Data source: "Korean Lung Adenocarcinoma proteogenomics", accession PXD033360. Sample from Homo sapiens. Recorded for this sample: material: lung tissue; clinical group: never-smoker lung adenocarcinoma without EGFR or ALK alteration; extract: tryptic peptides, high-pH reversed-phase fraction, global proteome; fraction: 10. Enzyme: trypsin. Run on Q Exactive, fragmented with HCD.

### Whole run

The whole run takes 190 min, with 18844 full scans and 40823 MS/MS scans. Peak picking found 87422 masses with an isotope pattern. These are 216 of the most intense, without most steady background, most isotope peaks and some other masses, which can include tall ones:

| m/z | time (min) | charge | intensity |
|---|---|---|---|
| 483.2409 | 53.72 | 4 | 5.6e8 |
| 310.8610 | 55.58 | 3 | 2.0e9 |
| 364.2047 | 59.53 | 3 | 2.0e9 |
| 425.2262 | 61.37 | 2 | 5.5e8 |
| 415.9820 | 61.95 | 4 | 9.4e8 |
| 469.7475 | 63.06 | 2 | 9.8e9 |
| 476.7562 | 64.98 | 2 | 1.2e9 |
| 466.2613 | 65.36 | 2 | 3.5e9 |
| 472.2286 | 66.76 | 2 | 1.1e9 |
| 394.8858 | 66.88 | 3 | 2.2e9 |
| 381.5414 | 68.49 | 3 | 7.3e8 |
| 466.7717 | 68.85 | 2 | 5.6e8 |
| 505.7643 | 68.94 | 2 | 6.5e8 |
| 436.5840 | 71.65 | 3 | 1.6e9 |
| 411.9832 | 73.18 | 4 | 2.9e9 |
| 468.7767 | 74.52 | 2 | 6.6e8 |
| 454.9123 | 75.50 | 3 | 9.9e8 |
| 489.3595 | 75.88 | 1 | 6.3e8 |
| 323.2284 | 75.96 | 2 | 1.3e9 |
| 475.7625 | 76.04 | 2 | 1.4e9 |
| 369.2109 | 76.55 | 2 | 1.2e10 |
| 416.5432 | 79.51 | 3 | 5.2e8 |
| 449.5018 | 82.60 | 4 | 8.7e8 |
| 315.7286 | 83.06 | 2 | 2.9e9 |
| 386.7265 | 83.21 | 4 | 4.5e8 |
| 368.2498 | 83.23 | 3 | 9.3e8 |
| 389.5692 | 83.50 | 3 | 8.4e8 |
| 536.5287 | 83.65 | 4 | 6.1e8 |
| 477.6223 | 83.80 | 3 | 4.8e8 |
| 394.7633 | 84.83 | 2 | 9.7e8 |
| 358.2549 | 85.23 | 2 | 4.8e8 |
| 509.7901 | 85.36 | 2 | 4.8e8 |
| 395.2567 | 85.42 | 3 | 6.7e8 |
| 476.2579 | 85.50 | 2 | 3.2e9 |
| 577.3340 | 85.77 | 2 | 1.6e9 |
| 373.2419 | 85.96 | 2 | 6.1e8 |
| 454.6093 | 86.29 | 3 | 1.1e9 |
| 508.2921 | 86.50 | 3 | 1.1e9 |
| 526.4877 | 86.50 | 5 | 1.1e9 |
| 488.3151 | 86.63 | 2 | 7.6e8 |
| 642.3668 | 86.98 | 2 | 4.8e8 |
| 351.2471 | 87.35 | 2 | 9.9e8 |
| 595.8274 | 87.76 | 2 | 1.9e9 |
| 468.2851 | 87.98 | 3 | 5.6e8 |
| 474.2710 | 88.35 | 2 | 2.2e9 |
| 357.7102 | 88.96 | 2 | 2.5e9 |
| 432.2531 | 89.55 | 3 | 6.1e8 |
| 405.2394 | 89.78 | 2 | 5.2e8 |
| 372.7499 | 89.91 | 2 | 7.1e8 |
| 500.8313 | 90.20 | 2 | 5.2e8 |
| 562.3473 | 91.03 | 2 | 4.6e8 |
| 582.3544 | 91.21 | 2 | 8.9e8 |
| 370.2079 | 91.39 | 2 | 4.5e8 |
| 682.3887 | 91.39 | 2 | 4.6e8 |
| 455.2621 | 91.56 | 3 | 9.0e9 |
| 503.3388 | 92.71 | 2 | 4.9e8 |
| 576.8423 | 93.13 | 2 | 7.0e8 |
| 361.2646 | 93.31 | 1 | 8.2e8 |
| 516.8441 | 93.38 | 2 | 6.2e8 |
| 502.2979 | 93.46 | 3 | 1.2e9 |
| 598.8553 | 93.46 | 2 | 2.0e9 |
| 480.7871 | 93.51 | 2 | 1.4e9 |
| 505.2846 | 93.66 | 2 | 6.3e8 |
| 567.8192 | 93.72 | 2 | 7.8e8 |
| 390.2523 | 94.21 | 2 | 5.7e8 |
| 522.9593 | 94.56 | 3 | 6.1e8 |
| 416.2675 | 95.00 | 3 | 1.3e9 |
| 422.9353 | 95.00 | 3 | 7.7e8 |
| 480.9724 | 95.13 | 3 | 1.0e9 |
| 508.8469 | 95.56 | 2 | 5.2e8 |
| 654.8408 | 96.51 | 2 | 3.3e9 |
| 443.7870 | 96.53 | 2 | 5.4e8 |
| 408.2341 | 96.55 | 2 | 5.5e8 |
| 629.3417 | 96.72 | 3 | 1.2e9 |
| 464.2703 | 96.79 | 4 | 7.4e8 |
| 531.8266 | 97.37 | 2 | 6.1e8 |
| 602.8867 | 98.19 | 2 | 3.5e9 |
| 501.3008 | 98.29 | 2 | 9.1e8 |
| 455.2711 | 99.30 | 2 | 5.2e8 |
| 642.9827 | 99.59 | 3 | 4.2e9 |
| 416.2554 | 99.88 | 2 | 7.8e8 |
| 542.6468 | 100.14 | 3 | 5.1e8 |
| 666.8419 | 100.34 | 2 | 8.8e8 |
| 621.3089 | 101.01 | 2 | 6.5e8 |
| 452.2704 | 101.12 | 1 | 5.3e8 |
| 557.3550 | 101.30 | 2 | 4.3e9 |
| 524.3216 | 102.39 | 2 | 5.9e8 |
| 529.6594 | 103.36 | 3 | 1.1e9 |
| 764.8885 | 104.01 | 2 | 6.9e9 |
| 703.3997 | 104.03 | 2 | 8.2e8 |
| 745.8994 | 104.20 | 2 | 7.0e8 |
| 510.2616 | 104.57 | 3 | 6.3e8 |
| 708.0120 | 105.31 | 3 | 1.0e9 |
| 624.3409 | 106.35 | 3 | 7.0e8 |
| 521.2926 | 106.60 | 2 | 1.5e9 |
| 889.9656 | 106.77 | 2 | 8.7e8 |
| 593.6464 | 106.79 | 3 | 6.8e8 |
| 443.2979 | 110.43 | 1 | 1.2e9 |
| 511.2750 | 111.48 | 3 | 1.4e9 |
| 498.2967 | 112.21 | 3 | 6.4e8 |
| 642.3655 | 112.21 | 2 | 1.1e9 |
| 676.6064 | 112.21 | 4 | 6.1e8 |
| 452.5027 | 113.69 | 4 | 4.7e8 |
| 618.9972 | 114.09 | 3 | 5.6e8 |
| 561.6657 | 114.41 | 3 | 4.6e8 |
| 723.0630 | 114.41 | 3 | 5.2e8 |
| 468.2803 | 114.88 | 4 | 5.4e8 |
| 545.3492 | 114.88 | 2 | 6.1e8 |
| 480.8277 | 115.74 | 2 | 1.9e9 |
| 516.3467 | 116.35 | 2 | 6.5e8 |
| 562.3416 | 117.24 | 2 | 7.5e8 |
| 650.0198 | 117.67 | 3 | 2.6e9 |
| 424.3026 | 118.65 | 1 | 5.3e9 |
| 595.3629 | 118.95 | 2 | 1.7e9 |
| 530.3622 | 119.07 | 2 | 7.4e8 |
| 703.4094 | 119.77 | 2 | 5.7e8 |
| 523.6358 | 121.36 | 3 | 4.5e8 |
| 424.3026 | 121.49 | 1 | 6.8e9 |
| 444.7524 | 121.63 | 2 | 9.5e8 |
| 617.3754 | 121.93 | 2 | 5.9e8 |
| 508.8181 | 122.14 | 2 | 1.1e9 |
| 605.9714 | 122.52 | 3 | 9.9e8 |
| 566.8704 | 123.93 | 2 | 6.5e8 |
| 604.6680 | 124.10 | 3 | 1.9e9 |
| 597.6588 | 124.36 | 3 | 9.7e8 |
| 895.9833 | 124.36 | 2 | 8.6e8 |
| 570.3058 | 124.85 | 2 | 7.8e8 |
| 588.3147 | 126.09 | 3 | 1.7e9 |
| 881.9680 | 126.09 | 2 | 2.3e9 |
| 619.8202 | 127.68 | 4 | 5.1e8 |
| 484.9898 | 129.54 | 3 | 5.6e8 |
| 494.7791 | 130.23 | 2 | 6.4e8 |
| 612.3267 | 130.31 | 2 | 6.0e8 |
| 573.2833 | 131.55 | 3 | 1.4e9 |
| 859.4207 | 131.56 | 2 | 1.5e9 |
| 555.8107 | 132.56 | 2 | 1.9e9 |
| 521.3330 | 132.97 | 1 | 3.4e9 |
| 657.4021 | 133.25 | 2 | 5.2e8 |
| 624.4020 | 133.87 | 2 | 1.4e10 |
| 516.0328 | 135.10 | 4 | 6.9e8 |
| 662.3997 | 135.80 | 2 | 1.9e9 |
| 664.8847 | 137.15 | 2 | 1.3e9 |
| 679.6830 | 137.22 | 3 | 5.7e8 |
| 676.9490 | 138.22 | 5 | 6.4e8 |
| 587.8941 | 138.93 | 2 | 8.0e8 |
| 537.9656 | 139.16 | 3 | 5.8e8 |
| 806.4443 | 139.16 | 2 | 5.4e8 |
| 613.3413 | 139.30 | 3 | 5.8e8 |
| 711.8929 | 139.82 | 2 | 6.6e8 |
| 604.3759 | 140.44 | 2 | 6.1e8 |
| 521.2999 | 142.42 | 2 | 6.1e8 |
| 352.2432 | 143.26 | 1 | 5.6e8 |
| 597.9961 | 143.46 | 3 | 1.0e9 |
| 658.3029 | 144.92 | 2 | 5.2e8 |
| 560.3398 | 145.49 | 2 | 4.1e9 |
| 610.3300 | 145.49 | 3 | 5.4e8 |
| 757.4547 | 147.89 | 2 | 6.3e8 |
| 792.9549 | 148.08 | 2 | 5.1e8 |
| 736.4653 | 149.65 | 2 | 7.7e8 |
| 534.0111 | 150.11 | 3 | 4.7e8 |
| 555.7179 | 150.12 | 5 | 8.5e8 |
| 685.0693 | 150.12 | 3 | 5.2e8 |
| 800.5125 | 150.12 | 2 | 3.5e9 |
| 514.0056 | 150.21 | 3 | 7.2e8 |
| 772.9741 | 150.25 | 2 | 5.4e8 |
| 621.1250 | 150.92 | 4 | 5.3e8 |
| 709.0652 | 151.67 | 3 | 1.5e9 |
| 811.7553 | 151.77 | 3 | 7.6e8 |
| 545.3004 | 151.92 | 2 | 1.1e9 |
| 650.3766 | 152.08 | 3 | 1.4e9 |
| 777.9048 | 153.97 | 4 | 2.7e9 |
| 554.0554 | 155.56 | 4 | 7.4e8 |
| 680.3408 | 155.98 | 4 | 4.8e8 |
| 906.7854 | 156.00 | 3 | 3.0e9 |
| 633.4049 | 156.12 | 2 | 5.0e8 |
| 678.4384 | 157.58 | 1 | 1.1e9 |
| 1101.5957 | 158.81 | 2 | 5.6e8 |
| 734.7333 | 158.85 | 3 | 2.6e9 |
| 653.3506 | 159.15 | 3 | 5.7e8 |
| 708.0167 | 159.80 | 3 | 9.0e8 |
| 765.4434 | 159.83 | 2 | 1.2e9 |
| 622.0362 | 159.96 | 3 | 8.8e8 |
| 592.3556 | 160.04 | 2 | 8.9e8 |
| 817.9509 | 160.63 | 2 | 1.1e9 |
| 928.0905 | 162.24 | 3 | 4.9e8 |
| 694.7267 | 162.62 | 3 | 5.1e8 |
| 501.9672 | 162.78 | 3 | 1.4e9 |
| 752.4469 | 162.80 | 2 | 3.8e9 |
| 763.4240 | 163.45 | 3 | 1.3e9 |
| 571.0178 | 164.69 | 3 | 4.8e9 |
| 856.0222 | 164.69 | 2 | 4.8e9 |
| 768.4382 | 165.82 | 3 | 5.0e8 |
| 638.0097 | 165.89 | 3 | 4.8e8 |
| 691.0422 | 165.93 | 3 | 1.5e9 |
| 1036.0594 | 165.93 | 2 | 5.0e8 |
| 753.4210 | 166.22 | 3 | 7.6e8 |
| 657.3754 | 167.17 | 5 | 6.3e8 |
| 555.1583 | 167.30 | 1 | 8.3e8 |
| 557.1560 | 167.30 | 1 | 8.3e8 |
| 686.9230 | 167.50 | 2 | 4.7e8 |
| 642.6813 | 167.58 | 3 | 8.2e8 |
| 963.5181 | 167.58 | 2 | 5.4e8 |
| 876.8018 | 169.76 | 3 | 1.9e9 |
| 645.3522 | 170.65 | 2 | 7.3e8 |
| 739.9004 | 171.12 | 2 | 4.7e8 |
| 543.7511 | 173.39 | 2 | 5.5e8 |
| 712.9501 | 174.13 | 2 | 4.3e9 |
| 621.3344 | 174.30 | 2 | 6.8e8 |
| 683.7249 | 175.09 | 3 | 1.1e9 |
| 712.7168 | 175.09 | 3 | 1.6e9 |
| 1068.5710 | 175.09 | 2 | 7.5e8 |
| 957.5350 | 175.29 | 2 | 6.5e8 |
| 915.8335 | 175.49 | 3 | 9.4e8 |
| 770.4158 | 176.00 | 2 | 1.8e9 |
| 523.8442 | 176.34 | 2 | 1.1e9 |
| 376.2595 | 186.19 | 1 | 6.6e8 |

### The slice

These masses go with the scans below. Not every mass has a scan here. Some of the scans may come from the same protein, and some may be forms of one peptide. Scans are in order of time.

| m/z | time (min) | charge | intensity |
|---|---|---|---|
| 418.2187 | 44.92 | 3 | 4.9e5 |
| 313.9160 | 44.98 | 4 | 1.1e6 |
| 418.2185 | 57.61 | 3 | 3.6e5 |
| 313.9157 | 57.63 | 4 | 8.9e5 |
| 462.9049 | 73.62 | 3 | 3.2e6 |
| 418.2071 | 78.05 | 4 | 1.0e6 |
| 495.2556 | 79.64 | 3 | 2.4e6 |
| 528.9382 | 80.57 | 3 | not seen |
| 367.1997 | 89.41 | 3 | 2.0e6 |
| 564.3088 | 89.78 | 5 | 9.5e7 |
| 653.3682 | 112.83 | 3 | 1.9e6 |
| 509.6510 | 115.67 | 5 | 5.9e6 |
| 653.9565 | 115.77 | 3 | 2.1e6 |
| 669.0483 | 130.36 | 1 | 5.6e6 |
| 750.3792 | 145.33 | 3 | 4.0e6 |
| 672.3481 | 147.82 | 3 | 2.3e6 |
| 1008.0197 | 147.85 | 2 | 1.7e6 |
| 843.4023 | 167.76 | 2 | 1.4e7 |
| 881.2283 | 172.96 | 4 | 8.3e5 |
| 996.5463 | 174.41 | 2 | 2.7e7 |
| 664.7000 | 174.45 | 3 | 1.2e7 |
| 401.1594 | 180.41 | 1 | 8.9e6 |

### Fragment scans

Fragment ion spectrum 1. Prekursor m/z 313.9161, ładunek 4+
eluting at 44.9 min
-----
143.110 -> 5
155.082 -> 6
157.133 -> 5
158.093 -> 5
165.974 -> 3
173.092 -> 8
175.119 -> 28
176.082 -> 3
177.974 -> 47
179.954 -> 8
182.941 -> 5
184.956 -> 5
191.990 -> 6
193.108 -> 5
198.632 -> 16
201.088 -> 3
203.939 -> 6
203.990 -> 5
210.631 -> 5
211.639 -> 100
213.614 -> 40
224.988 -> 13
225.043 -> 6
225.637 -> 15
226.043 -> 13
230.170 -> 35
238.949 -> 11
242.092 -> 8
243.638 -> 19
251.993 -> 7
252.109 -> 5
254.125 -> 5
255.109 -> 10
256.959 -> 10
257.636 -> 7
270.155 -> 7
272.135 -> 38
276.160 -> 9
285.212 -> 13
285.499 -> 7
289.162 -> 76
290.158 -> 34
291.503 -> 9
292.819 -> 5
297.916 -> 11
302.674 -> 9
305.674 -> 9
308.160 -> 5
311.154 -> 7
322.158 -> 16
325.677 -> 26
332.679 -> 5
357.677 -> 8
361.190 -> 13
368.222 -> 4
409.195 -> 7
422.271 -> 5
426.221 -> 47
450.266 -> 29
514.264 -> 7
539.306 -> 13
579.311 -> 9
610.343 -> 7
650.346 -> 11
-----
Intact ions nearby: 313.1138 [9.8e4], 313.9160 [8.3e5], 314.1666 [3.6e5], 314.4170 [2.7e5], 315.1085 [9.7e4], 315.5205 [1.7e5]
Match: [TMT6plex]-M[Oxidation]HEALHNR
Est. probability: 98%
Runners-up: none
From: Immunoglobulin heavy constant gamma 3 (IGHG3, P01860)
Fragment assignments:
| m/z | ion |
|---|---|
| 158.09 | y1-17 |
| 175.12 | y1 |
| 213.61 | y3^2+ |
| 230.17 | cleaved tag |
| 257.64 | b2^2+ |
| 270.16 | y4^2+ |
| 272.14 | y2-17 |
| 289.16 | y2 |
| 292.82 | y7^3+ |
| 297.92 | precursor-64^4+ |
| 305.67 | y5^2+ |
| 322.16 | b3^2+ |
| 357.68 | b4^2+ |
| 361.19 | y6-18^2+ |
| 409.20 | y3-17 |
| 426.22 | y3 |
| 450.27 | b2-64 |
| 514.26 | b2 |
| 539.31 | y4 |
| 579.31 | b3-64 |
| 610.34 | y5 |
| 650.35 | b4-64 |

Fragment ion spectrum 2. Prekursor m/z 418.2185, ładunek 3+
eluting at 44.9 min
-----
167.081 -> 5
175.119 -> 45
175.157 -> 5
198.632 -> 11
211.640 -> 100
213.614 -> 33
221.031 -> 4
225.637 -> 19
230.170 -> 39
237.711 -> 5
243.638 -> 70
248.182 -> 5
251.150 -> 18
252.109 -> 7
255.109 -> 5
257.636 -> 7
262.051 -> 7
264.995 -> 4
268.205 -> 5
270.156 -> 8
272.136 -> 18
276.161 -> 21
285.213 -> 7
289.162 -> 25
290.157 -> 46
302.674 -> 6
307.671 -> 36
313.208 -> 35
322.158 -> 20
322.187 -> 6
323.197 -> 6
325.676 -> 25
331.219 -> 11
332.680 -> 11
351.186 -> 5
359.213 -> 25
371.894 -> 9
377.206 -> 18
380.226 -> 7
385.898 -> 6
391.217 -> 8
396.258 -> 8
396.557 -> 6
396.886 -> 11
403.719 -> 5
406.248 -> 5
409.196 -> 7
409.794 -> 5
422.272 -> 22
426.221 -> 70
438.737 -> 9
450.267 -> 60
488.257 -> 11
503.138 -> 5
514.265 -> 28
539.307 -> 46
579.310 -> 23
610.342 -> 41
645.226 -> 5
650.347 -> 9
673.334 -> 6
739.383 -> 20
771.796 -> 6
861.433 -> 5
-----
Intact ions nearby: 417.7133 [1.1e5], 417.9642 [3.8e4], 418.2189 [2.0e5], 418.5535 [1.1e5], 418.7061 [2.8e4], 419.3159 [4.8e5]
Same neutral mass as scan 1, at another charge and at about the same time. Recurring here: that scan's b3^2+, y1, y2, y3, y3^2+, y4, y4^2+ and y5.
Match: [TMT6plex]-M[Oxidation]HEALHNR
Est. probability: 99%
Runners-up: none
From: Immunoglobulin heavy constant gamma 3 (IGHG3, P01860)
Fragment assignments:
| m/z | ion |
|---|---|
| 175.12 | y1 |
| 213.61 | y3^2+ |
| 230.17 | cleaved tag |
| 257.64 | b2^2+ |
| 270.16 | y4^2+ |
| 272.14 | y2-17 |
| 289.16 | y2 |
| 322.16 | b3^2+ |
| 322.19 | int ALH |
| 377.21 | b1 |
| 396.89 | precursor-64^3+ |
| 409.20 | y3-17 |
| 426.22 | y3 |
| 450.27 | b2-64 |
| 514.27 | b2 |
| 539.31 | y4 |
| 579.31 | b3-64 |
| 610.34 | y5 |
| 650.35 | b4-64 |
| 739.38 | y6 |

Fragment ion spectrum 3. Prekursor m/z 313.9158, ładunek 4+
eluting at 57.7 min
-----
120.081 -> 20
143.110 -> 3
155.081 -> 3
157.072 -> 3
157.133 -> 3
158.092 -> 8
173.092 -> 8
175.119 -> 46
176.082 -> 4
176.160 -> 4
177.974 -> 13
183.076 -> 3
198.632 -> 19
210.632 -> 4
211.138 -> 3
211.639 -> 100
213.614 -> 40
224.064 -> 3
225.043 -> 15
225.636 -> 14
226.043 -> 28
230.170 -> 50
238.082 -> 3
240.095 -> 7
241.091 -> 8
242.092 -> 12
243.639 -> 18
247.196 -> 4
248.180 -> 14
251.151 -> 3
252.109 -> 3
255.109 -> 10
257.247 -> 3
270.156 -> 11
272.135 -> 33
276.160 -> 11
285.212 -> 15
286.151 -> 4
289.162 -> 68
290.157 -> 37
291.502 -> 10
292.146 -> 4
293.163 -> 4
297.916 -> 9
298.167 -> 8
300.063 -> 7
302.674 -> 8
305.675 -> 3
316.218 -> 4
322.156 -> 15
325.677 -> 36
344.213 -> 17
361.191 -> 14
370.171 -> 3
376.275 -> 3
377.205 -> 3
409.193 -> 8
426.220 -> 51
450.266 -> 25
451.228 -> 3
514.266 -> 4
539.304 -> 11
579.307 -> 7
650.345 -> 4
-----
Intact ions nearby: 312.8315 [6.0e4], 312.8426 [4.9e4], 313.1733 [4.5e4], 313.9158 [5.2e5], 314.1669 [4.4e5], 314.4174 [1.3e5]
The same neutral mass as scan 2, at another charge, but 13 min later. Shared peaks include scan 2's b2, b3^2+, y1, y2, y3, y3^2+, y4 and y4^2+.
Match: [TMT6plex]-M[Oxidation]HEALHNR
Est. probability: 99%
Runners-up: none
From: Immunoglobulin heavy constant gamma 3 (IGHG3, P01860)
Fragment assignments:
| m/z | ion |
|---|---|
| 158.09 | y1-17 |
| 175.12 | y1 |
| 213.61 | y3^2+ |
| 230.17 | cleaved tag |
| 270.16 | y4^2+ |
| 272.14 | y2-17 |
| 289.16 | y2 |
| 297.92 | precursor-64^4+ |
| 298.17 | precursor-64^4+ iso1 |
| 305.68 | y5^2+ |
| 322.16 | b3^2+ |
| 361.19 | y6-18^2+ |
| 377.21 | b1 |
| 409.19 | y3-17 |
| 426.22 | y3 |
| 450.27 | b2-64 |
| 451.23 | int HEAL |
| 514.27 | b2 |
| 539.30 | y4 |
| 579.31 | b3-64 |
| 650.35 | b4-64 |

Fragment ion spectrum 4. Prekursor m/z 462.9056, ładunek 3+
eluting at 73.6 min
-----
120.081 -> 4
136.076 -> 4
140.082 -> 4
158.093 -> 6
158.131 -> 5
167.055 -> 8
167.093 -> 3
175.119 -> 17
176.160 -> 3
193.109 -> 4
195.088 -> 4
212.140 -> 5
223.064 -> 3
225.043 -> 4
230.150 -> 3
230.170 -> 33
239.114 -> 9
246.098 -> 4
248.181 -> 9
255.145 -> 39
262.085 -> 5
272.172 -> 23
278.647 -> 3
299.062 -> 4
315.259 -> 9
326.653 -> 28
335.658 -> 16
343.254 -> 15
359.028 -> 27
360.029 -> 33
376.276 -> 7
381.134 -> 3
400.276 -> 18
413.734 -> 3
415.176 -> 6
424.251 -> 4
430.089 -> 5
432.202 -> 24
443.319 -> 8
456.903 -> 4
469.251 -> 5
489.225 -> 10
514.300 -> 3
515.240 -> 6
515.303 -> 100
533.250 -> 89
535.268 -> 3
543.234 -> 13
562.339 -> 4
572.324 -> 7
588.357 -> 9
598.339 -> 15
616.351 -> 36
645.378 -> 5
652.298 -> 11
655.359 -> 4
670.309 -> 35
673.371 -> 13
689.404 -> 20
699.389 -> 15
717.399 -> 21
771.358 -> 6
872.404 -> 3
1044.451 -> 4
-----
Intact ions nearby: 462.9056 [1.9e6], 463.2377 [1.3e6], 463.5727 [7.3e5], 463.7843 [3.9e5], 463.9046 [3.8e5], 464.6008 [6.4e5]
Match: [TMT6plex]-LGDTTHTC[Carbamidomethyl]PR
Est. probability: 99%
Runners-up: none
From: Immunoglobulin heavy constant gamma 3 (IGHG3, P01860)
Fragment assignments:
| m/z | ion |
|---|---|
| 158.09 | y1-17 |
| 175.12 | y1 |
| 230.17 | cleaved tag |
| 239.11 | int TH |
| 255.15 | y2-17 |
| 262.09 | int TC[Carbamidomethyl] |
| 272.17 | y2 |
| 315.26 | a1 |
| 326.65 | y5-18^2+ |
| 335.66 | y5^2+ |
| 343.25 | b1 |
| 400.28 | b2 |
| 415.18 | y3-17 |
| 432.20 | y3 |
| 456.90 | precursor-18^3+ |
| 469.25 | b7-18^2+ |
| 515.24 | y4-18 |
| 515.30 | b3 |
| 533.25 | y4 |
| 588.36 | a4 |
| 598.34 | b4-18 |
| 616.35 | b4 |
| 652.30 | y5-18 |
| 670.31 | y5 |
| 689.40 | a5 |
| 699.39 | b5-18 |
| 717.40 | b5 |
| 771.36 | y6 |
| 872.40 | y7 |
| 1044.45 | y9 |

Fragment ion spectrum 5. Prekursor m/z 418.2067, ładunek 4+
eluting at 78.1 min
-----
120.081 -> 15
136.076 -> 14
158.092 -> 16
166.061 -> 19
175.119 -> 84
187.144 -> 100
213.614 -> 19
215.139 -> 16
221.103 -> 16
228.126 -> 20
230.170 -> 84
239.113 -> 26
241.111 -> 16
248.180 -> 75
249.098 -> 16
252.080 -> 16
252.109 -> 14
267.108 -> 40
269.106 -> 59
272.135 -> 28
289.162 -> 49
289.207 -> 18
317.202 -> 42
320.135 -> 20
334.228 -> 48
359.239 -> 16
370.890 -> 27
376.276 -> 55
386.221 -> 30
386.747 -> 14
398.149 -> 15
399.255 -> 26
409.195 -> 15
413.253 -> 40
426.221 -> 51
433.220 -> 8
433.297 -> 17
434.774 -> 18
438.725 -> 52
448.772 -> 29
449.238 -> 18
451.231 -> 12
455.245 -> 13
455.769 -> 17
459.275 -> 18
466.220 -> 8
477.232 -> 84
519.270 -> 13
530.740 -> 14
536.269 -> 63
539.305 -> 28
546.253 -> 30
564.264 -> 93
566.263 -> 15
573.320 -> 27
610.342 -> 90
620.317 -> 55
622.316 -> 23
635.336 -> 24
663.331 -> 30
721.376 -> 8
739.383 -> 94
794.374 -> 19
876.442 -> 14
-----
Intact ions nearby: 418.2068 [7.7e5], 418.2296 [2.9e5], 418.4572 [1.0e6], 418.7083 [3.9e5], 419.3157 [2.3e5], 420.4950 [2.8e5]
Against scan 1, this peptide measures about 417.16 Da heavier. The peaks in common include scan 1's y1, y2, y3, y3^2+, y4 and y5. Moved by the same mass, divided by the ion's charge: that scan's b2^2+ to 466.22 (b6^2+ here), b3^2+ to 530.74 (b7^2+ here), b4^2+ to 566.26 (b8^2+ here).
Match: [TMT6plex]-SC[Carbamidomethyl]SVMHEALHNR
Est. probability: 99%
Runners-up: none
From: Immunoglobulin heavy constant gamma 3 (IGHG3, P01860)
Fragment assignments:
| m/z | ion |
|---|---|
| 158.09 | y1-17 |
| 175.12 | y1 |
| 213.61 | y3^2+ |
| 230.17 | cleaved tag |
| 239.11 | int HE-28 |
| 241.11 | int MH-28 |
| 249.10 | int HE-18 |
| 252.11 | int HN |
| 267.11 | int HE |
| 269.11 | int MH |
| 272.14 | y2-17 |
| 289.16 | y2 |
| 289.21 | a1 |
| 317.20 | b1 |
| 398.15 | int MHE |
| 409.20 | y3-17 |
| 426.22 | y3 |
| 438.73 | y7^2+ |
| 449.24 | a2 |
| 451.23 | int HEAL |
| 466.22 | b6^2+ |
| 477.23 | b2 |
| 530.74 | b7^2+ |
| 536.27 | a3 |
| 539.31 | y4 |
| 546.25 | b3-18 |
| 564.26 | b3 |
| 566.26 | b8^2+ |
| 610.34 | y5 |
| 635.34 | a4 |
| 663.33 | b4 |
| 721.38 | y6-18 |
| 739.38 | y6 |
| 794.37 | b5 |
| 876.44 | y7 |

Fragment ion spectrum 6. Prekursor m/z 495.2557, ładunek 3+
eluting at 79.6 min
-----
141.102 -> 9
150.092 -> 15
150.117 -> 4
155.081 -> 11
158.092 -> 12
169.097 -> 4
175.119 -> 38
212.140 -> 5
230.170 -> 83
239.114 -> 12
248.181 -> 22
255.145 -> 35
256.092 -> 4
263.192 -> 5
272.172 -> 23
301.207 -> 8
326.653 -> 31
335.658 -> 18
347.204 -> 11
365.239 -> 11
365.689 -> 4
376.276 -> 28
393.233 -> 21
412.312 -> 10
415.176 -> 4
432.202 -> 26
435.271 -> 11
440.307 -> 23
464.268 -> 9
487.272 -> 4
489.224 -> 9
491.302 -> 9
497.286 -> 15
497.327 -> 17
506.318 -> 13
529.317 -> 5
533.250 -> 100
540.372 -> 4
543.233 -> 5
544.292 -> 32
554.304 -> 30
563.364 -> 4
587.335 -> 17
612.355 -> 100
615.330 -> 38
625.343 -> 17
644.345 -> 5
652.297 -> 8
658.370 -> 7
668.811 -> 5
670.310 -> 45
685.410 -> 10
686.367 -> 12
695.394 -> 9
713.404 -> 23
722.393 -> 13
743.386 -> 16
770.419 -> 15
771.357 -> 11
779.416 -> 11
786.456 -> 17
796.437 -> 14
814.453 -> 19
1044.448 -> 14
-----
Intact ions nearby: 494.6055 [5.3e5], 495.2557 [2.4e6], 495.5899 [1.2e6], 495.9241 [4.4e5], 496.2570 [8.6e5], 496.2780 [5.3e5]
Relative to scan 4, the neutral mass is about 97.05 Da heavier. Shared peaks include scan 4's y1, y2, y3, y4, y5, y5^2+, y6 and y9. Shifted by that mass: scan 4's b1 to 440.31 (b2 here), b2 to 497.33 (b3 here), b3 to 612.36 (b4 here), b4 to 713.40 (b5 here), b5 to 814.45 (b6 here).
Match: [TMT6plex]-PLGDTTHTC[Carbamidomethyl]PR
Est. probability: 99%
Runners-up: none
From: Immunoglobulin heavy constant gamma 3 (IGHG3, P01860)
Fragment assignments:
| m/z | ion |
|---|---|
| 158.09 | y1-17 |
| 175.12 | y1 |
| 230.17 | cleaved tag |
| 239.11 | int TH |
| 255.15 | y2-17 |
| 272.17 | y2 |
| 326.65 | y5-18^2+ |
| 335.66 | y5^2+ |
| 412.31 | a2 |
| 415.18 | y3-17 |
| 432.20 | y3 |
| 440.31 | b2 |
| 497.33 | b3 |
| 533.25 | y4 |
| 612.36 | b4 |
| 652.30 | y5-18 |
| 670.31 | y5 |
| 685.41 | a5 |
| 695.39 | b5-18 |
| 713.40 | b5 |
| 771.36 | y6 |
| 786.46 | a6 |
| 796.44 | b6-18 |
| 814.45 | b6 |
| 1044.45 | y9 |

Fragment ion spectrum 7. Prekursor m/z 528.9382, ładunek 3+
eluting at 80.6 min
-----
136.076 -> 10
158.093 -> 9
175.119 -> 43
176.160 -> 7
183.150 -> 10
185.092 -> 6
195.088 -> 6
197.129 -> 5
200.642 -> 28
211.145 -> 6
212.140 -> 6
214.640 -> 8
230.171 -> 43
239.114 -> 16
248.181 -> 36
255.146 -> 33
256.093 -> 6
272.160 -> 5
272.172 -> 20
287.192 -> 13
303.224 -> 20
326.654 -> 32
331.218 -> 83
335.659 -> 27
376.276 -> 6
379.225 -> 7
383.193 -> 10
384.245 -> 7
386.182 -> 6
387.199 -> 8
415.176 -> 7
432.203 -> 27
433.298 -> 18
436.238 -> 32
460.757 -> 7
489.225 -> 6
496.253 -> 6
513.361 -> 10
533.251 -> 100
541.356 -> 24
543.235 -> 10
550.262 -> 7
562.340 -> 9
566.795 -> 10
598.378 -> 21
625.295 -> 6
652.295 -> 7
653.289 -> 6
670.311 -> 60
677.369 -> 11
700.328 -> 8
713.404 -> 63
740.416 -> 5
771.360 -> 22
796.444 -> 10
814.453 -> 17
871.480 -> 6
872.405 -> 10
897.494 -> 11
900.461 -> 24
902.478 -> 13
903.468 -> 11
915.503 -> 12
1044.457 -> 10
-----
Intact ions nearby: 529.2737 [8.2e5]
Relative to scan 6, this peptide measures about 101.05 Da heavier. The peaks in common include that scan's y1, y2, y3, y4, y5, y5^2+, y6 and y9. Shifted by that mass: that scan's b2 to 541.36 (b3 here), b3 to 598.38 (b4 here), b4 to 713.40 (b5 here), b5 to 814.45 (b6 here), b6 to 915.50 (b7 here).
Match: [TMT6plex]-TPLGDTTHTC[Carbamidomethyl]PR
Est. probability: 99%
Runners-up: none
From: Immunoglobulin heavy constant gamma 3 (IGHG3, P01860)
Fragment assignments:
| m/z | ion |
|---|---|
| 158.09 | y1-17 |
| 175.12 | y1 |
| 183.15 | int PL-28 |
| 211.15 | int PL |
| 230.17 | cleaved tag |
| 239.11 | int TH |
| 255.15 | y2-17 |
| 272.17 | y2 |
| 303.22 | a1 |
| 326.65 | y5-18^2+ |
| 331.22 | b1 |
| 335.66 | y5^2+ |
| 383.19 | int PLGD |
| 386.18 | y6^2+ |
| 415.18 | y3-17 |
| 432.20 | y3 |
| 513.36 | a3 |
| 533.25 | y4 |
| 541.36 | b3 |
| 598.38 | b4 |
| 652.30 | y5-18 |
| 653.29 | y5-17 |
| 670.31 | y5 |
| 713.40 | b5 |
| 771.36 | y6 |
| 796.44 | b6-18 |
| 814.45 | b6 |
| 872.41 | y7 |
| 897.49 | b7-18 |
| 915.50 | b7 |
| 1044.46 | y9 |

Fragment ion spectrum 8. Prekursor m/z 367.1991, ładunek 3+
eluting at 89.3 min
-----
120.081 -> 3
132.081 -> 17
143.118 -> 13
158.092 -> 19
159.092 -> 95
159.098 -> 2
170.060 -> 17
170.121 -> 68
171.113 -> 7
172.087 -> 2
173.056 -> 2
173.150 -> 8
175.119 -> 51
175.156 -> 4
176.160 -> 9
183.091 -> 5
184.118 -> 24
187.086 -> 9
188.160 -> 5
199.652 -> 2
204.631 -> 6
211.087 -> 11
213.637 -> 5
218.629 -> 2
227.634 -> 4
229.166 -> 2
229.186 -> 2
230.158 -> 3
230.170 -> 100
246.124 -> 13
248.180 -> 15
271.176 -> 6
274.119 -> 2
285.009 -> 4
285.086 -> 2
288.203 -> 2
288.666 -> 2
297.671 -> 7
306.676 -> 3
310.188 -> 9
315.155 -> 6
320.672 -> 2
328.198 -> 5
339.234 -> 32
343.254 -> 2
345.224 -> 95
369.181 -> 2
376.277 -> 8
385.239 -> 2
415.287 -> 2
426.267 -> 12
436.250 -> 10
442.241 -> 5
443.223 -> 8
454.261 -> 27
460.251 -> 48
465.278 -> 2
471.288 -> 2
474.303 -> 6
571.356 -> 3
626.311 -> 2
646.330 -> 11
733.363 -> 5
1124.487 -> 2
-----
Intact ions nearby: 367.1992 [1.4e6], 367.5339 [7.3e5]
Match: [TMT6plex]-HSWDGLR
Est. probability: 99%
Runners-up: none
From: Dipeptidyl peptidase 9 (DPP9, Q86TI2)
Fragment assignments:
| m/z | ion |
|---|---|
| 143.12 | int GL-28 |
| 158.09 | y1-17 |
| 159.09 | immonium W |
| 171.11 | int GL |
| 173.06 | int DG |
| 175.12 | y1 |
| 184.12 | b1^2+ |
| 218.63 | b2-18^2+ |
| 227.63 | b2^2+ |
| 230.17 | cleaved tag |
| 246.12 | int SW-28 |
| 271.18 | y2-17 |
| 274.12 | int SW |
| 288.20 | y2 |
| 315.16 | y5-17^2+ |
| 320.67 | b3^2+ |
| 328.20 | y3-17 |
| 339.23 | a1 |
| 345.22 | y3 |
| 369.18 | b4-18^2+ |
| 426.27 | a2 |
| 436.25 | b2-18 |
| 442.24 | y4-18 |
| 443.22 | y4-17 |
| 454.26 | b2 |
| 460.25 | y4 |
| 646.33 | y5 |
| 733.36 | y6 |

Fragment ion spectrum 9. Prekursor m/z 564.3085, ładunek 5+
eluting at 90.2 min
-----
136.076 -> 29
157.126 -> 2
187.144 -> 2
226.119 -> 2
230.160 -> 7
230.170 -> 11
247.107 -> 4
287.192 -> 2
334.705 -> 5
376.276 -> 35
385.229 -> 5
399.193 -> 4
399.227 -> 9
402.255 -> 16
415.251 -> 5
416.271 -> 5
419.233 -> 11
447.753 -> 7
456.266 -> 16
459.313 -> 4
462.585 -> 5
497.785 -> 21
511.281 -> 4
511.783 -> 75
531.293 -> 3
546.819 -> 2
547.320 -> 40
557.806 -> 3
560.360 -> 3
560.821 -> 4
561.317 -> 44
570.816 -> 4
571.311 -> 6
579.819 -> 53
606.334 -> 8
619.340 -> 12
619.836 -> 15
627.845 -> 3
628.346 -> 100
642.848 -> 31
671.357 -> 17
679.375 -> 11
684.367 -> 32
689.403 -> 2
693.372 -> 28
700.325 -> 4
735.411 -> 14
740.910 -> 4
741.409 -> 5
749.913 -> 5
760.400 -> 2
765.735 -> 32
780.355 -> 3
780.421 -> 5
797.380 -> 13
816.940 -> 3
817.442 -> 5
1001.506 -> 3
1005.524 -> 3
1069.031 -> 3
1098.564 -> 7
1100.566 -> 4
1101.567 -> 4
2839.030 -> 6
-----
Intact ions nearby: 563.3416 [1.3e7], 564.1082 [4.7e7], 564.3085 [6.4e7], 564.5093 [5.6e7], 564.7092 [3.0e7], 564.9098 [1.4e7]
Match: [TMT6plex]-GQPREPQVYTLPPSREEM[Oxidation]TK[TMT6plex]
Est. probability: 90%
Runners-up: none
From: Immunoglobulin heavy constant gamma 3 (IGHG3, P01860) (or a close relative)
Fragment assignments:
| m/z | ion |
|---|---|
| 136.08 | immonium Y |
| 226.12 | int QP |
| 230.16 | y2-18^2+ |
| 230.17 | cleaved tag |
| 287.19 | b1 |
| 334.71 | b4^2+ |
| 376.28 | y1 |
| 399.23 | b5^2+ |
| 415.25 | b2 |
| 447.75 | b6^2+ |
| 459.31 | y2-18 |
| 511.78 | b7^2+ |
| 560.36 | y3-64 |
| 561.32 | b8^2+ |
| 642.85 | b9^2+ |
| 684.37 | b10-18^2+ |
| 689.40 | y4-64 |
| 693.37 | b10^2+ |
| 740.91 | b11-18^2+ |
| 741.41 | b11-18^2+ iso1 |
| 749.91 | b11^2+ |
| 780.42 | b5-17 |
| 1005.52 | b7-17 |

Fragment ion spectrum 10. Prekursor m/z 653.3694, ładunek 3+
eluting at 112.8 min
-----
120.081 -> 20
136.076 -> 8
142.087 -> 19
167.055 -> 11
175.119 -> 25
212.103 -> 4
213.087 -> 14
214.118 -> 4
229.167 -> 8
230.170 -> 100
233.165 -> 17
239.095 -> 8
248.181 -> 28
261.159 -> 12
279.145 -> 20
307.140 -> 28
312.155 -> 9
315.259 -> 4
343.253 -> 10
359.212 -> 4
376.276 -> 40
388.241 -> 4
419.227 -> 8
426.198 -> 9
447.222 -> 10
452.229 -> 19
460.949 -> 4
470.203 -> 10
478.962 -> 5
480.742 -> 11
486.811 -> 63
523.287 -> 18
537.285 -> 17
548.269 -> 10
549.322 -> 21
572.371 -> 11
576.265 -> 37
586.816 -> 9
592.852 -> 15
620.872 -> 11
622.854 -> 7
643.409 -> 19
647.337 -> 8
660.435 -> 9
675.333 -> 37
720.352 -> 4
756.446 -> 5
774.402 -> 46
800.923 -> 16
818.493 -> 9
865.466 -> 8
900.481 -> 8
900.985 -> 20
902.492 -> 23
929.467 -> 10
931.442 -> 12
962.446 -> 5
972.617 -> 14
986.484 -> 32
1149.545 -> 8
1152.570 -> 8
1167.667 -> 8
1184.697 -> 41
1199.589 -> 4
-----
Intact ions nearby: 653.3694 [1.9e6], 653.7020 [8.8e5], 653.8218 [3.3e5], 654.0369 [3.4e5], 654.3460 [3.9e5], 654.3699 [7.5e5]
Match: [TMT6plex]-GC[Carbamidomethyl]EVVPDVNVAGRK[TMT6plex]
Est. probability: 99%
Runners-up: none
From: Fermitin family homolog 1 (FERMT1, Q9BQL6)
Fragment assignments:
| m/z | ion |
|---|---|
| 230.17 | cleaved tag |
| 312.16 | int VPD |
| 376.28 | y1 |
| 419.23 | a2 |
| 426.20 | int PDVN |
| 447.22 | b2 |
| 486.81 | y7^2+ |
| 548.27 | a3 |
| 572.37 | y3-17 |
| 576.27 | b3 |
| 592.85 | y9^2+ |
| 643.41 | y4-17 |
| 647.34 | a4 |
| 660.44 | y4 |
| 675.33 | b4 |
| 756.45 | y12^2+ |
| 774.40 | b5 |
| 972.62 | y7 |
| 986.48 | b7 |
| 1167.67 | y9-17 |
| 1184.70 | y9 |
| 1199.59 | b9 |

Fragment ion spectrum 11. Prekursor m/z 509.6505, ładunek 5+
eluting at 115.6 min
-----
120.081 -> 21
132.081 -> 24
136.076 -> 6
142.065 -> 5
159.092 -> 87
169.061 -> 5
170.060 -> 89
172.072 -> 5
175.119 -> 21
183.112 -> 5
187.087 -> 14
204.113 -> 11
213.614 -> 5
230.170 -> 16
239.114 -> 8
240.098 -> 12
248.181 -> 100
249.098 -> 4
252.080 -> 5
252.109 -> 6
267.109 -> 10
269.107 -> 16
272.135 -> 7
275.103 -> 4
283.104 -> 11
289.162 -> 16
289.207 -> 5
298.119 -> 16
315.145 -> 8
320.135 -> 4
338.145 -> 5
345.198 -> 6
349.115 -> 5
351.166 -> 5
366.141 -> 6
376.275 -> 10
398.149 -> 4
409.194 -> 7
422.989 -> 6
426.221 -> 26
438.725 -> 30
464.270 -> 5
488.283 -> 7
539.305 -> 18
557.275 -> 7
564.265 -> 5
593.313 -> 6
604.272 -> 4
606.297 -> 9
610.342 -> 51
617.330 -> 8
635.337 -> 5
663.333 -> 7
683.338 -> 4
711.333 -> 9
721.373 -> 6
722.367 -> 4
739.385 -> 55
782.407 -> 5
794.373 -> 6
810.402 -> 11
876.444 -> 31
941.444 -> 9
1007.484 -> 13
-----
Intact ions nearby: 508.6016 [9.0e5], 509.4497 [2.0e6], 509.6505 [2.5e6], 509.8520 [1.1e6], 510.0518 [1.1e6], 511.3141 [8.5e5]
Match: [TMT6plex]-WQQGNIFSC[Carbamidomethyl]SVMHEALHNR via the M+1 peak
Est. probability: 98%
Runners-up: none
From: Immunoglobulin heavy constant gamma 3 (IGHG3, P01860)
Fragment assignments:
| m/z | ion |
|---|---|
| 120.08 | immonium F |
| 159.09 | immonium W |
| 172.07 | int GN |
| 175.12 | y1 |
| 213.61 | y3^2+ |
| 230.17 | cleaved tag |
| 239.11 | int HE-28 |
| 249.10 | int HE-18 |
| 252.11 | int HN |
| 267.11 | int HE |
| 269.11 | int MH |
| 272.14 | y2-17 |
| 289.16 | y2 |
| 320.14 | int HEA-18 |
| 338.15 | int HEA |
| 398.15 | int MHE |
| 409.19 | y3-17 |
| 426.22 | y3 |
| 438.73 | y7^2+ |
| 539.31 | y4 |
| 593.31 | y5-17 |
| 610.34 | y5 |
| 721.37 | y6-18 |
| 739.39 | y6 |
| 876.44 | y7 |
| 1007.48 | y8 |

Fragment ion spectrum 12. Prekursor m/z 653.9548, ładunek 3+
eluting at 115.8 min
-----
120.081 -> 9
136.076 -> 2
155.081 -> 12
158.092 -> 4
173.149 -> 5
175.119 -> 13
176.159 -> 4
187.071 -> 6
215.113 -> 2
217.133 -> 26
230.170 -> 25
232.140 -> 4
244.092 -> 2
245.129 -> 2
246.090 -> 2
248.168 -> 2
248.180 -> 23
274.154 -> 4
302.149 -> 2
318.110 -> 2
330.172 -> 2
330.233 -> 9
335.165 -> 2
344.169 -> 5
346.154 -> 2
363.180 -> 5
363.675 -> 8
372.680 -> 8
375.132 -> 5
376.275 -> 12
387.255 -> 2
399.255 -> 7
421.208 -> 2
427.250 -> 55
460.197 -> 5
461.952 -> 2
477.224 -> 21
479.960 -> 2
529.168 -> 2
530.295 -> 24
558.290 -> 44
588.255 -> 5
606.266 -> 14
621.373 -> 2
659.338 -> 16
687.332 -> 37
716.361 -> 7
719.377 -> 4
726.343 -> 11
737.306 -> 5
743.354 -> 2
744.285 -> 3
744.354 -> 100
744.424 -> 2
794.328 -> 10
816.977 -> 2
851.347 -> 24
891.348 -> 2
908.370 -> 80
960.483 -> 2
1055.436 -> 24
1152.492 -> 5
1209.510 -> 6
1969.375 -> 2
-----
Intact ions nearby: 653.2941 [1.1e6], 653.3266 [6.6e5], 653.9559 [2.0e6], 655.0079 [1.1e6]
Match: [TMT6plex]-MGGM[Oxidation]EGPFGGGMENMGR
Est. probability: 60%
Runners-up: [TMT6plex]-M[Oxidation]GGMEGPFGGGMENMGR (prob. 30%)
From: Heterogeneous nuclear ribonucleoprotein M (HNRNPM, P52272)
Fragment assignments (top candidate):
| m/z | ion |
|---|---|
| 120.08 | immonium F |
| 158.09 | y1-17 |
| 175.12 | y1 |
| 215.11 | y2-17 |
| 230.17 | cleaved tag |
| 232.14 | y2 |
| 246.09 | int GGM |
| 302.15 | int GPF |
| 318.11 | int GME |
| 346.15 | y3-17 |
| 363.18 | y3 |
| 375.13 | int MEN |
| 460.20 | y4-17 |
| 477.22 | y4 |
| 558.29 | b4-64 |
| 588.26 | y5-18 |
| 606.27 | y5 |
| 687.33 | b5-64 |
| 737.31 | y6 |
| 744.35 | b6-64 |
| 794.33 | y7 |
| 851.35 | y8 |
| 891.35 | y9-17 |
| 908.37 | y9 |
| 1055.44 | y10 |
| 1152.49 | y11 |
| 1209.51 | y12 |

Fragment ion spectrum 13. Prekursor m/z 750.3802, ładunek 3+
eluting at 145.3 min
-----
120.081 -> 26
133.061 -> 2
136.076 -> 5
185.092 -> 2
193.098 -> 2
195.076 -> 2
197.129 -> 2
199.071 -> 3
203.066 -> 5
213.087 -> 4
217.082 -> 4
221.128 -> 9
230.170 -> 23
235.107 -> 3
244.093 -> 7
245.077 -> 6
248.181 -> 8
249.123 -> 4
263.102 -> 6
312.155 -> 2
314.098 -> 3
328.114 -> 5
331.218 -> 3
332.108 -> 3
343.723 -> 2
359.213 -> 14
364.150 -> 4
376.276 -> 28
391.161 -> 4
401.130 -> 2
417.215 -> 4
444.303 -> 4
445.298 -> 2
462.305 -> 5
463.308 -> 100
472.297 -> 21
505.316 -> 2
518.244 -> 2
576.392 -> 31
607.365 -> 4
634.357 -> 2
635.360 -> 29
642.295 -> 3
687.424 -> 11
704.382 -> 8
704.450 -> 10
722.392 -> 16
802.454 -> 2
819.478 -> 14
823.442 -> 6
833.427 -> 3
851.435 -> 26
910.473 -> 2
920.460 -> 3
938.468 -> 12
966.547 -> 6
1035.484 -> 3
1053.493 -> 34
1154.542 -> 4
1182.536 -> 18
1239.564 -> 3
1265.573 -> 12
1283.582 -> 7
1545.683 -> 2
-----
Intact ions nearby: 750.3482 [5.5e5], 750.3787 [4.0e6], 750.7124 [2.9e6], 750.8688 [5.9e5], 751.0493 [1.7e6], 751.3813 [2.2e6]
Match: [TMT6plex]-ELYSESDETFDQISK[TMT6plex]
Est. probability: 99%
Runners-up: none
From: Multimerin-2 (MMRN2, Q9H8L6)
Fragment assignments:
| m/z | ion |
|---|---|
| 120.08 | immonium F |
| 136.08 | immonium Y |
| 199.07 | int SE-18 |
| 203.07 | int SD |
| 217.08 | int SE |
| 221.13 | int TF-28 |
| 230.17 | cleaved tag |
| 235.11 | int FD-28 |
| 244.09 | int DQ |
| 245.08 | int DE |
| 249.12 | int TF |
| 263.10 | int FD |
| 314.10 | int ESD-18 |
| 331.22 | a1 |
| 332.11 | int ESD |
| 343.72 | y4-18^2+ |
| 359.21 | b1 |
| 364.15 | int TFD |
| 376.28 | y1 |
| 391.16 | int FDQ |
| 444.30 | a2 |
| 445.30 | y2-18 |
| 463.31 | y2 |
| 472.30 | b2 |
| 576.39 | y3 |
| 607.37 | a3 |
| 635.36 | b3 |
| 687.42 | y4-17 |
| 704.38 | b4-18 |
| 704.45 | y4 |
| 722.39 | b4 |
| 802.45 | y5-17 |
| 819.48 | y5 |
| 823.44 | a5 |
| 833.43 | b5-18 |
| 851.44 | b5 |
| 910.47 | a6 |
| 920.46 | b6-18 |
| 938.47 | b6 |
| 966.55 | y6 |
| 1035.48 | b7-18 |
| 1053.49 | b7 |
| 1154.54 | a8 |
| 1182.54 | b8 |
| 1265.57 | b9-18 |
| 1283.58 | b9 |
| 1545.68 | b11 |

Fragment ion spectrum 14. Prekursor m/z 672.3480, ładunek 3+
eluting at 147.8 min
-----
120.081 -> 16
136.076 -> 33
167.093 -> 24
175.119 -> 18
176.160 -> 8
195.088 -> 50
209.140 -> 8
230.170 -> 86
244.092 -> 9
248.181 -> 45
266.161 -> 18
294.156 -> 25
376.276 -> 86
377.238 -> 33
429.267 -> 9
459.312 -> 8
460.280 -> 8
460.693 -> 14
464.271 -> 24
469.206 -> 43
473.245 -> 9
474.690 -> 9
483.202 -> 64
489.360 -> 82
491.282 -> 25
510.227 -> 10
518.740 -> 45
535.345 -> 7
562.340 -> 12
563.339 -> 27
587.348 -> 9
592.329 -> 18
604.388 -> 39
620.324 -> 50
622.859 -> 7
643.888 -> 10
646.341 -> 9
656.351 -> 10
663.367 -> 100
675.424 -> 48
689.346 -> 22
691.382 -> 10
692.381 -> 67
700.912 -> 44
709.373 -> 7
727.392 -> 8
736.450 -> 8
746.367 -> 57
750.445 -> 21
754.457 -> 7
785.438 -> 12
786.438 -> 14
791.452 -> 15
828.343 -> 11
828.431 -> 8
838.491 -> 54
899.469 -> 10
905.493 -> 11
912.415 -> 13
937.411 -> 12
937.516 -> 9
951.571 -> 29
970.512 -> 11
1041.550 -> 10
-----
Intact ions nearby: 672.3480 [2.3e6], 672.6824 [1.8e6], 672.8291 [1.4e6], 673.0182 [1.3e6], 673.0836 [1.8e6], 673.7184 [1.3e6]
Match: [TMT6plex]-FNEC[Trioxidation]GHVLYADIK[TMT6plex]
Est. probability: 90%
Runners-up: none
From: Heterogeneous nuclear ribonucleoprotein M (HNRNPM, P52272)
Fragment assignments:
| m/z | ion |
|---|---|
| 120.08 | immonium F |
| 136.08 | immonium Y |
| 230.17 | cleaved tag |
| 294.16 | int GHV |
| 376.28 | y1 |
| 377.24 | b1 |
| 474.69 | b6-17^2+ |
| 483.20 | b6^2+ |
| 489.36 | y2 |
| 491.28 | b2 |
| 592.33 | a3 |
| 604.39 | y3 |
| 620.32 | b3 |
| 622.86 | y9^2+ |
| 675.42 | y4 |
| 828.34 | b5 |
| 838.49 | y5 |
| 951.57 | y6 |

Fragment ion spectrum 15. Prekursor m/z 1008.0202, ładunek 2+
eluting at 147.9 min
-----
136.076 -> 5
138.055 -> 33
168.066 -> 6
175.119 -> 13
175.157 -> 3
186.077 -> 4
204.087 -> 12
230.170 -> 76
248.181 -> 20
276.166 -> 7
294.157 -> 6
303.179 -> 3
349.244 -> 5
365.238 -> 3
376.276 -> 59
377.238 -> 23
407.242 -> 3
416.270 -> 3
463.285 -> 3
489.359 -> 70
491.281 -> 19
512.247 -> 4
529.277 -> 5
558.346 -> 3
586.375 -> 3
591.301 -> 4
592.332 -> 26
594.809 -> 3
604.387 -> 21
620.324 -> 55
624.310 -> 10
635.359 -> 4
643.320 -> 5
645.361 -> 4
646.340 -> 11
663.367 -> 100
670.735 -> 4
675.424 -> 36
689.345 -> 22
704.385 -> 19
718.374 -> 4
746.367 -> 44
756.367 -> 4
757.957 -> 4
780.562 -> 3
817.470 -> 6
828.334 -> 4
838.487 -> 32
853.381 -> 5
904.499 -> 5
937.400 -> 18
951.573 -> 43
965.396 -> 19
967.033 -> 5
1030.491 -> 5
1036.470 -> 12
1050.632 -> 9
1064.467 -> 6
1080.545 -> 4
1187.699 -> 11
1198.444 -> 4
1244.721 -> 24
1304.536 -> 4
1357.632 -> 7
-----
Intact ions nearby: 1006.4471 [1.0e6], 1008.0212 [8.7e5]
Same neutral mass as scan 14, at another charge and at about the same time. Shared peaks include scan 14's b3, b5, y1, y2, y3, y4, y5 and y6.
Match: [TMT6plex]-FNEC[Trioxidation]GHVLYADIK[TMT6plex]
Est. probability: 90%
Runners-up: none
From: Heterogeneous nuclear ribonucleoprotein M (HNRNPM, P52272)
Fragment assignments:
| m/z | ion |
|---|---|
| 136.08 | immonium Y |
| 230.17 | cleaved tag |
| 294.16 | int GHV |
| 349.24 | a1 |
| 376.28 | y1 |
| 377.24 | b1 |
| 407.24 | int GHVL |
| 463.29 | a2 |
| 489.36 | y2 |
| 491.28 | b2 |
| 586.38 | y3-18 |
| 592.33 | a3 |
| 604.39 | y3 |
| 620.32 | b3 |
| 675.42 | y4 |
| 828.33 | b5 |
| 838.49 | y5 |
| 937.40 | a6 |
| 951.57 | y6 |
| 965.40 | b6 |
| 1036.47 | a7 |
| 1050.63 | y7 |
| 1064.47 | b7 |
| 1187.70 | y8 |
| 1244.72 | y9 |

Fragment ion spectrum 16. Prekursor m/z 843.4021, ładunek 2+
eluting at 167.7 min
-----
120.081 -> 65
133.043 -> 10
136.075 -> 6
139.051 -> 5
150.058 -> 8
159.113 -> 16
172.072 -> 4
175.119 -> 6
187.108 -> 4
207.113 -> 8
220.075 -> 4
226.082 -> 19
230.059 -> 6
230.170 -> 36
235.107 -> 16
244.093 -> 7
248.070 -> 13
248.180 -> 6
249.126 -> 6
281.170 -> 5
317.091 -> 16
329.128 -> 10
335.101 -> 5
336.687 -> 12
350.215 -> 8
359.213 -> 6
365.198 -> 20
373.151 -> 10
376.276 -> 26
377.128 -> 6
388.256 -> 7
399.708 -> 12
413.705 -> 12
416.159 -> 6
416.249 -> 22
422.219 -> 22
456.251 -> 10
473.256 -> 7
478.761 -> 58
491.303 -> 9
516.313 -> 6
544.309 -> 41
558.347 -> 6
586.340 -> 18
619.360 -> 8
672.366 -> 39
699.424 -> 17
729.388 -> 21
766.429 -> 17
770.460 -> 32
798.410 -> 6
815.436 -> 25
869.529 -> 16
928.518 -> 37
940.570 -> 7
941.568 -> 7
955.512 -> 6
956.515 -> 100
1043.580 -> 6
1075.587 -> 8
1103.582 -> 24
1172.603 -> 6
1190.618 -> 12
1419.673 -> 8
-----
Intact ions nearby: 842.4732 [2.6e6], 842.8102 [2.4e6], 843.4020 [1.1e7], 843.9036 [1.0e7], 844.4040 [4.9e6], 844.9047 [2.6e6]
Match: [TMT6plex]-WQQGNIFSC[Carbamidomethyl]SVM
Est. probability: 99%
Runners-up: none
From: Immunoglobulin heavy constant gamma 3 (IGHG3, P01860)
Fragment assignments:
| m/z | ion |
|---|---|
| 120.08 | immonium F |
| 133.04 | immonium C(cam) |
| 150.06 | y1 |
| 230.17 | cleaved tag |
| 249.13 | y2 |
| 317.09 | int SC[Carbamidomethyl]S-18 |
| 335.10 | int SC[Carbamidomethyl]S |
| 388.26 | a1 |
| 416.25 | b1 |
| 516.31 | a2 |
| 544.31 | b2 |
| 672.37 | b3 |
| 729.39 | b4 |
| 928.52 | a6 |
| 956.52 | b6 |
| 1075.59 | a7 |
| 1103.58 | b7 |
| 1172.60 | b8-18 |
| 1190.62 | b8 |
| 1419.67 | b10-18 |

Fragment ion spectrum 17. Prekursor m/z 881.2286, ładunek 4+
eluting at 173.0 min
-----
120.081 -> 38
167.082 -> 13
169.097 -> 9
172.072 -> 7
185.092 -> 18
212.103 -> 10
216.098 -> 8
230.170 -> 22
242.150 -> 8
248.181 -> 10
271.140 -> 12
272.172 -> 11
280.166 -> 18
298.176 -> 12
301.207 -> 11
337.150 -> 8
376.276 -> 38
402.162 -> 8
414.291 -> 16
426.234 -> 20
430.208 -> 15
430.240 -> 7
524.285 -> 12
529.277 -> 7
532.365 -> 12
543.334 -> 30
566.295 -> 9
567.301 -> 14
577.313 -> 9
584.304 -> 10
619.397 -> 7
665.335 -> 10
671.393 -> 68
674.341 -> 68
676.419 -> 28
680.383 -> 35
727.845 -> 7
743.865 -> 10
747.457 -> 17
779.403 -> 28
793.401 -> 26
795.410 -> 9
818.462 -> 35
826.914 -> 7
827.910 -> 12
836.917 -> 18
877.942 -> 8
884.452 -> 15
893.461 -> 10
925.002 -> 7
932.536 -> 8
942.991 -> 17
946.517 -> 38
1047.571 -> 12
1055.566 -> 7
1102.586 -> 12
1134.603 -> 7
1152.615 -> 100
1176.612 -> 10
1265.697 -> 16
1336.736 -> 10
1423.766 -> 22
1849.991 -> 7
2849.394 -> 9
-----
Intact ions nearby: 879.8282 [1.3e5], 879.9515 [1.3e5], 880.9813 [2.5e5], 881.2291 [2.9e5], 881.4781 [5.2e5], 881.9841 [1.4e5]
Match: [TMT6plex]-AIEQFQTENGVLLPSLQSALPFLDLHGTPR via the M+1 peak
Est. probability: 90%
Runners-up: none
From: Negative elongation factor B (NELFB, Q8WX92)
Fragment assignments:
| m/z | ion |
|---|---|
| 120.08 | immonium F |
| 167.08 | int PS-18 |
| 172.07 | int NG |
| 185.09 | int PS |
| 216.10 | int QS |
| 230.17 | cleaved tag |
| 242.15 | int LQ |
| 271.14 | int NGV |
| 272.17 | y2 |
| 280.17 | int LPS-18 |
| 298.18 | int LPS |
| 301.21 | b1 |
| 402.16 | int TENG |
| 414.29 | b2 |
| 426.23 | int PSLQ |
| 430.24 | y4 |
| 543.33 | b3 |
| 567.30 | y5 |
| 584.30 | int PSLQSA |
| 671.39 | b4 |
| 680.38 | y6 |
| 795.41 | y7 |
| 818.46 | b5 |
| 925.00 | y17^2+ |
| 946.52 | b6 |
| 1047.57 | b7 |
| 1055.57 | y9 |
| 1134.60 | y10-18 |
| 1152.62 | y10 |
| 1176.61 | b8 |
| 1265.70 | y11 |
| 1336.74 | y12 |
| 1423.77 | y13 |

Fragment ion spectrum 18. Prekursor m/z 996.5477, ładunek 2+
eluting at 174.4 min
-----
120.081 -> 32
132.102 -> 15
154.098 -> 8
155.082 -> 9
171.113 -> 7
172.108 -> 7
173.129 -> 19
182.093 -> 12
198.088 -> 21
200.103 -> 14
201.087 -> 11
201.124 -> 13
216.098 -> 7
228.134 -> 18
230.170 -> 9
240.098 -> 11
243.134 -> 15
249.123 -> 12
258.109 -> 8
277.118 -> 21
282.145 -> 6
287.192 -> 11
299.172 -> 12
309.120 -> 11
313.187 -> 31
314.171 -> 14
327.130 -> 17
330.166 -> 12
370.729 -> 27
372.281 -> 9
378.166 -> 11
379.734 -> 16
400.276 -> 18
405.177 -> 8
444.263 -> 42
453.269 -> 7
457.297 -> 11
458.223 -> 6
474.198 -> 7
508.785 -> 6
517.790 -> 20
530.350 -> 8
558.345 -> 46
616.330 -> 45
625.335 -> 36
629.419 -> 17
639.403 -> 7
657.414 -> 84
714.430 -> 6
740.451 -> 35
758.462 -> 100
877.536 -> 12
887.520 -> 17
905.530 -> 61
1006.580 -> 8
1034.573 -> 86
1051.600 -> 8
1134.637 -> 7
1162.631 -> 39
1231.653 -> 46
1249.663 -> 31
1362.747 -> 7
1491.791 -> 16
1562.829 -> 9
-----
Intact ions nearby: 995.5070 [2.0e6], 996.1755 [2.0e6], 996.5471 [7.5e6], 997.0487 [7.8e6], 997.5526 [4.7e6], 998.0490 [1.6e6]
Match: [TMT6plex]-GIGTVTFEQSIEAVQAI
Est. probability: 99%
Runners-up: none
From: Heterogeneous nuclear ribonucleoprotein M (HNRNPM, P52272)
Fragment assignments:
| m/z | ion |
|---|---|
| 120.08 | immonium F |
| 132.10 | y1 |
| 171.11 | int IG |
| 172.11 | int QA-28 |
| 173.13 | int TV-28 |
| 198.09 | int QS-18 |
| 200.10 | int QA |
| 201.09 | int EA |
| 201.12 | int TV |
| 216.10 | int QS |
| 228.13 | int VQ |
| 230.17 | cleaved tag |
| 240.10 | int EQ-18 |
| 243.13 | int IE |
| 249.12 | int TF |
| 258.11 | int EQ |
| 277.12 | int FE |
| 287.19 | b1 |
| 299.17 | int AVQ |
| 313.19 | y3-18 |
| 314.17 | y3-17 |
| 330.17 | int SIE |
| 372.28 | a2 |
| 378.17 | int TFE |
| 400.28 | b2 |
| 405.18 | int FEQ |
| 457.30 | b3 |
| 458.22 | int EQSI |
| 530.35 | a4 |
| 558.35 | b4 |
| 629.42 | a5 |
| 639.40 | b5-18 |
| 657.41 | b5 |
| 740.45 | b6-18 |
| 758.46 | b6 |
| 877.54 | a7 |
| 887.52 | b7-18 |
| 905.53 | b7 |
| 1006.58 | a8 |
| 1034.57 | b8 |
| 1134.64 | a9 |
| 1162.63 | b9 |
| 1231.65 | b10-18 |
| 1249.66 | b10 |
| 1362.75 | b11 |
| 1491.79 | b12 |
| 1562.83 | b13 |

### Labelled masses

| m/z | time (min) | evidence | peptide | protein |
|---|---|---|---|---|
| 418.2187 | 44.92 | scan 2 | [TMT6plex]-M[Oxidation]HEALHNR | IGHG3 |
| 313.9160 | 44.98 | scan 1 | [TMT6plex]-M[Oxidation]HEALHNR | IGHG3 |
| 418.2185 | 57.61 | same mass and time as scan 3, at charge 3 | [TMT6plex]-M[Oxidation]HEALHNR | IGHG3 |
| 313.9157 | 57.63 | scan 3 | [TMT6plex]-M[Oxidation]HEALHNR | IGHG3 |
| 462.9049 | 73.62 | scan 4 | [TMT6plex]-LGDTTHTC[Carbamidomethyl]PR | IGHG3 |
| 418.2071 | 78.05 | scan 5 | [TMT6plex]-SC[Carbamidomethyl]SVMHEALHNR | IGHG3 |
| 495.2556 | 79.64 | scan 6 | [TMT6plex]-PLGDTTHTC[Carbamidomethyl]PR | IGHG3 |
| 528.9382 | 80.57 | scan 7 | [TMT6plex]-TPLGDTTHTC[Carbamidomethyl]PR | IGHG3 |
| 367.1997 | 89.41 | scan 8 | [TMT6plex]-HSWDGLR | DPP9 |
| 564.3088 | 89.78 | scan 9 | [TMT6plex]-GQPREPQVYTLPPSREEM[Oxidation]TK[TMT6plex] | IGHG3 (or a close relative) |
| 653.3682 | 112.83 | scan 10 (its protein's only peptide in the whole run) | [TMT6plex]-GC[Carbamidomethyl]EVVPDVNVAGRK[TMT6plex] | FERMT1 (rests on one peptide) |
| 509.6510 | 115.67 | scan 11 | [TMT6plex]-WQQGNIFSC[Carbamidomethyl]SVMHEALHNR via the M+1 peak | IGHG3 |
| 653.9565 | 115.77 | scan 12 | [TMT6plex]-MGGM[Oxidation]EGPFGGGMENMGR (site uncertain) | HNRNPM |
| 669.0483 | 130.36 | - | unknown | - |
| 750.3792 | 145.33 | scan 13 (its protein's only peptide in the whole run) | [TMT6plex]-ELYSESDETFDQISK[TMT6plex] | MMRN2 (rests on one peptide) |
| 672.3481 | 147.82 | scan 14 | [TMT6plex]-FNEC[Trioxidation]GHVLYADIK[TMT6plex] | HNRNPM |
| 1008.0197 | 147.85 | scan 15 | [TMT6plex]-FNEC[Trioxidation]GHVLYADIK[TMT6plex] | HNRNPM |
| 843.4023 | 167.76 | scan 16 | [TMT6plex]-WQQGNIFSC[Carbamidomethyl]SVM | IGHG3 |
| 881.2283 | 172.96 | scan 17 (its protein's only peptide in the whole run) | [TMT6plex]-AIEQFQTENGVLLPSLQSALPFLDLHGTPR via the M+1 peak | NELFB (rests on one peptide) |
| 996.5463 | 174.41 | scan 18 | [TMT6plex]-GIGTVTFEQSIEAVQAI | HNRNPM |
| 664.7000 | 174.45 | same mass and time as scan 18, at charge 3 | [TMT6plex]-GIGTVTFEQSIEAVQAI | HNRNPM |
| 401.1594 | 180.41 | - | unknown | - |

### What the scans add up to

- Scans 1, 2, 3, 4, 5, 6, 7, 9, 11 and 16: 8 peptides of Immunoglobulin heavy constant gamma 3 (IGHG3, P01860). These scans cover residues 102-113, 271-290 and 347-365 of its 446 residues. 1 of the peptides could also come from a close relative.
- Scans 12, 14, 15 and 18: 3 peptides of Heterogeneous nuclear ribonucleoprotein M (HNRNPM, P52272). These scans cover residues 245-261, 346-362 and 673-685 of its 730 residues.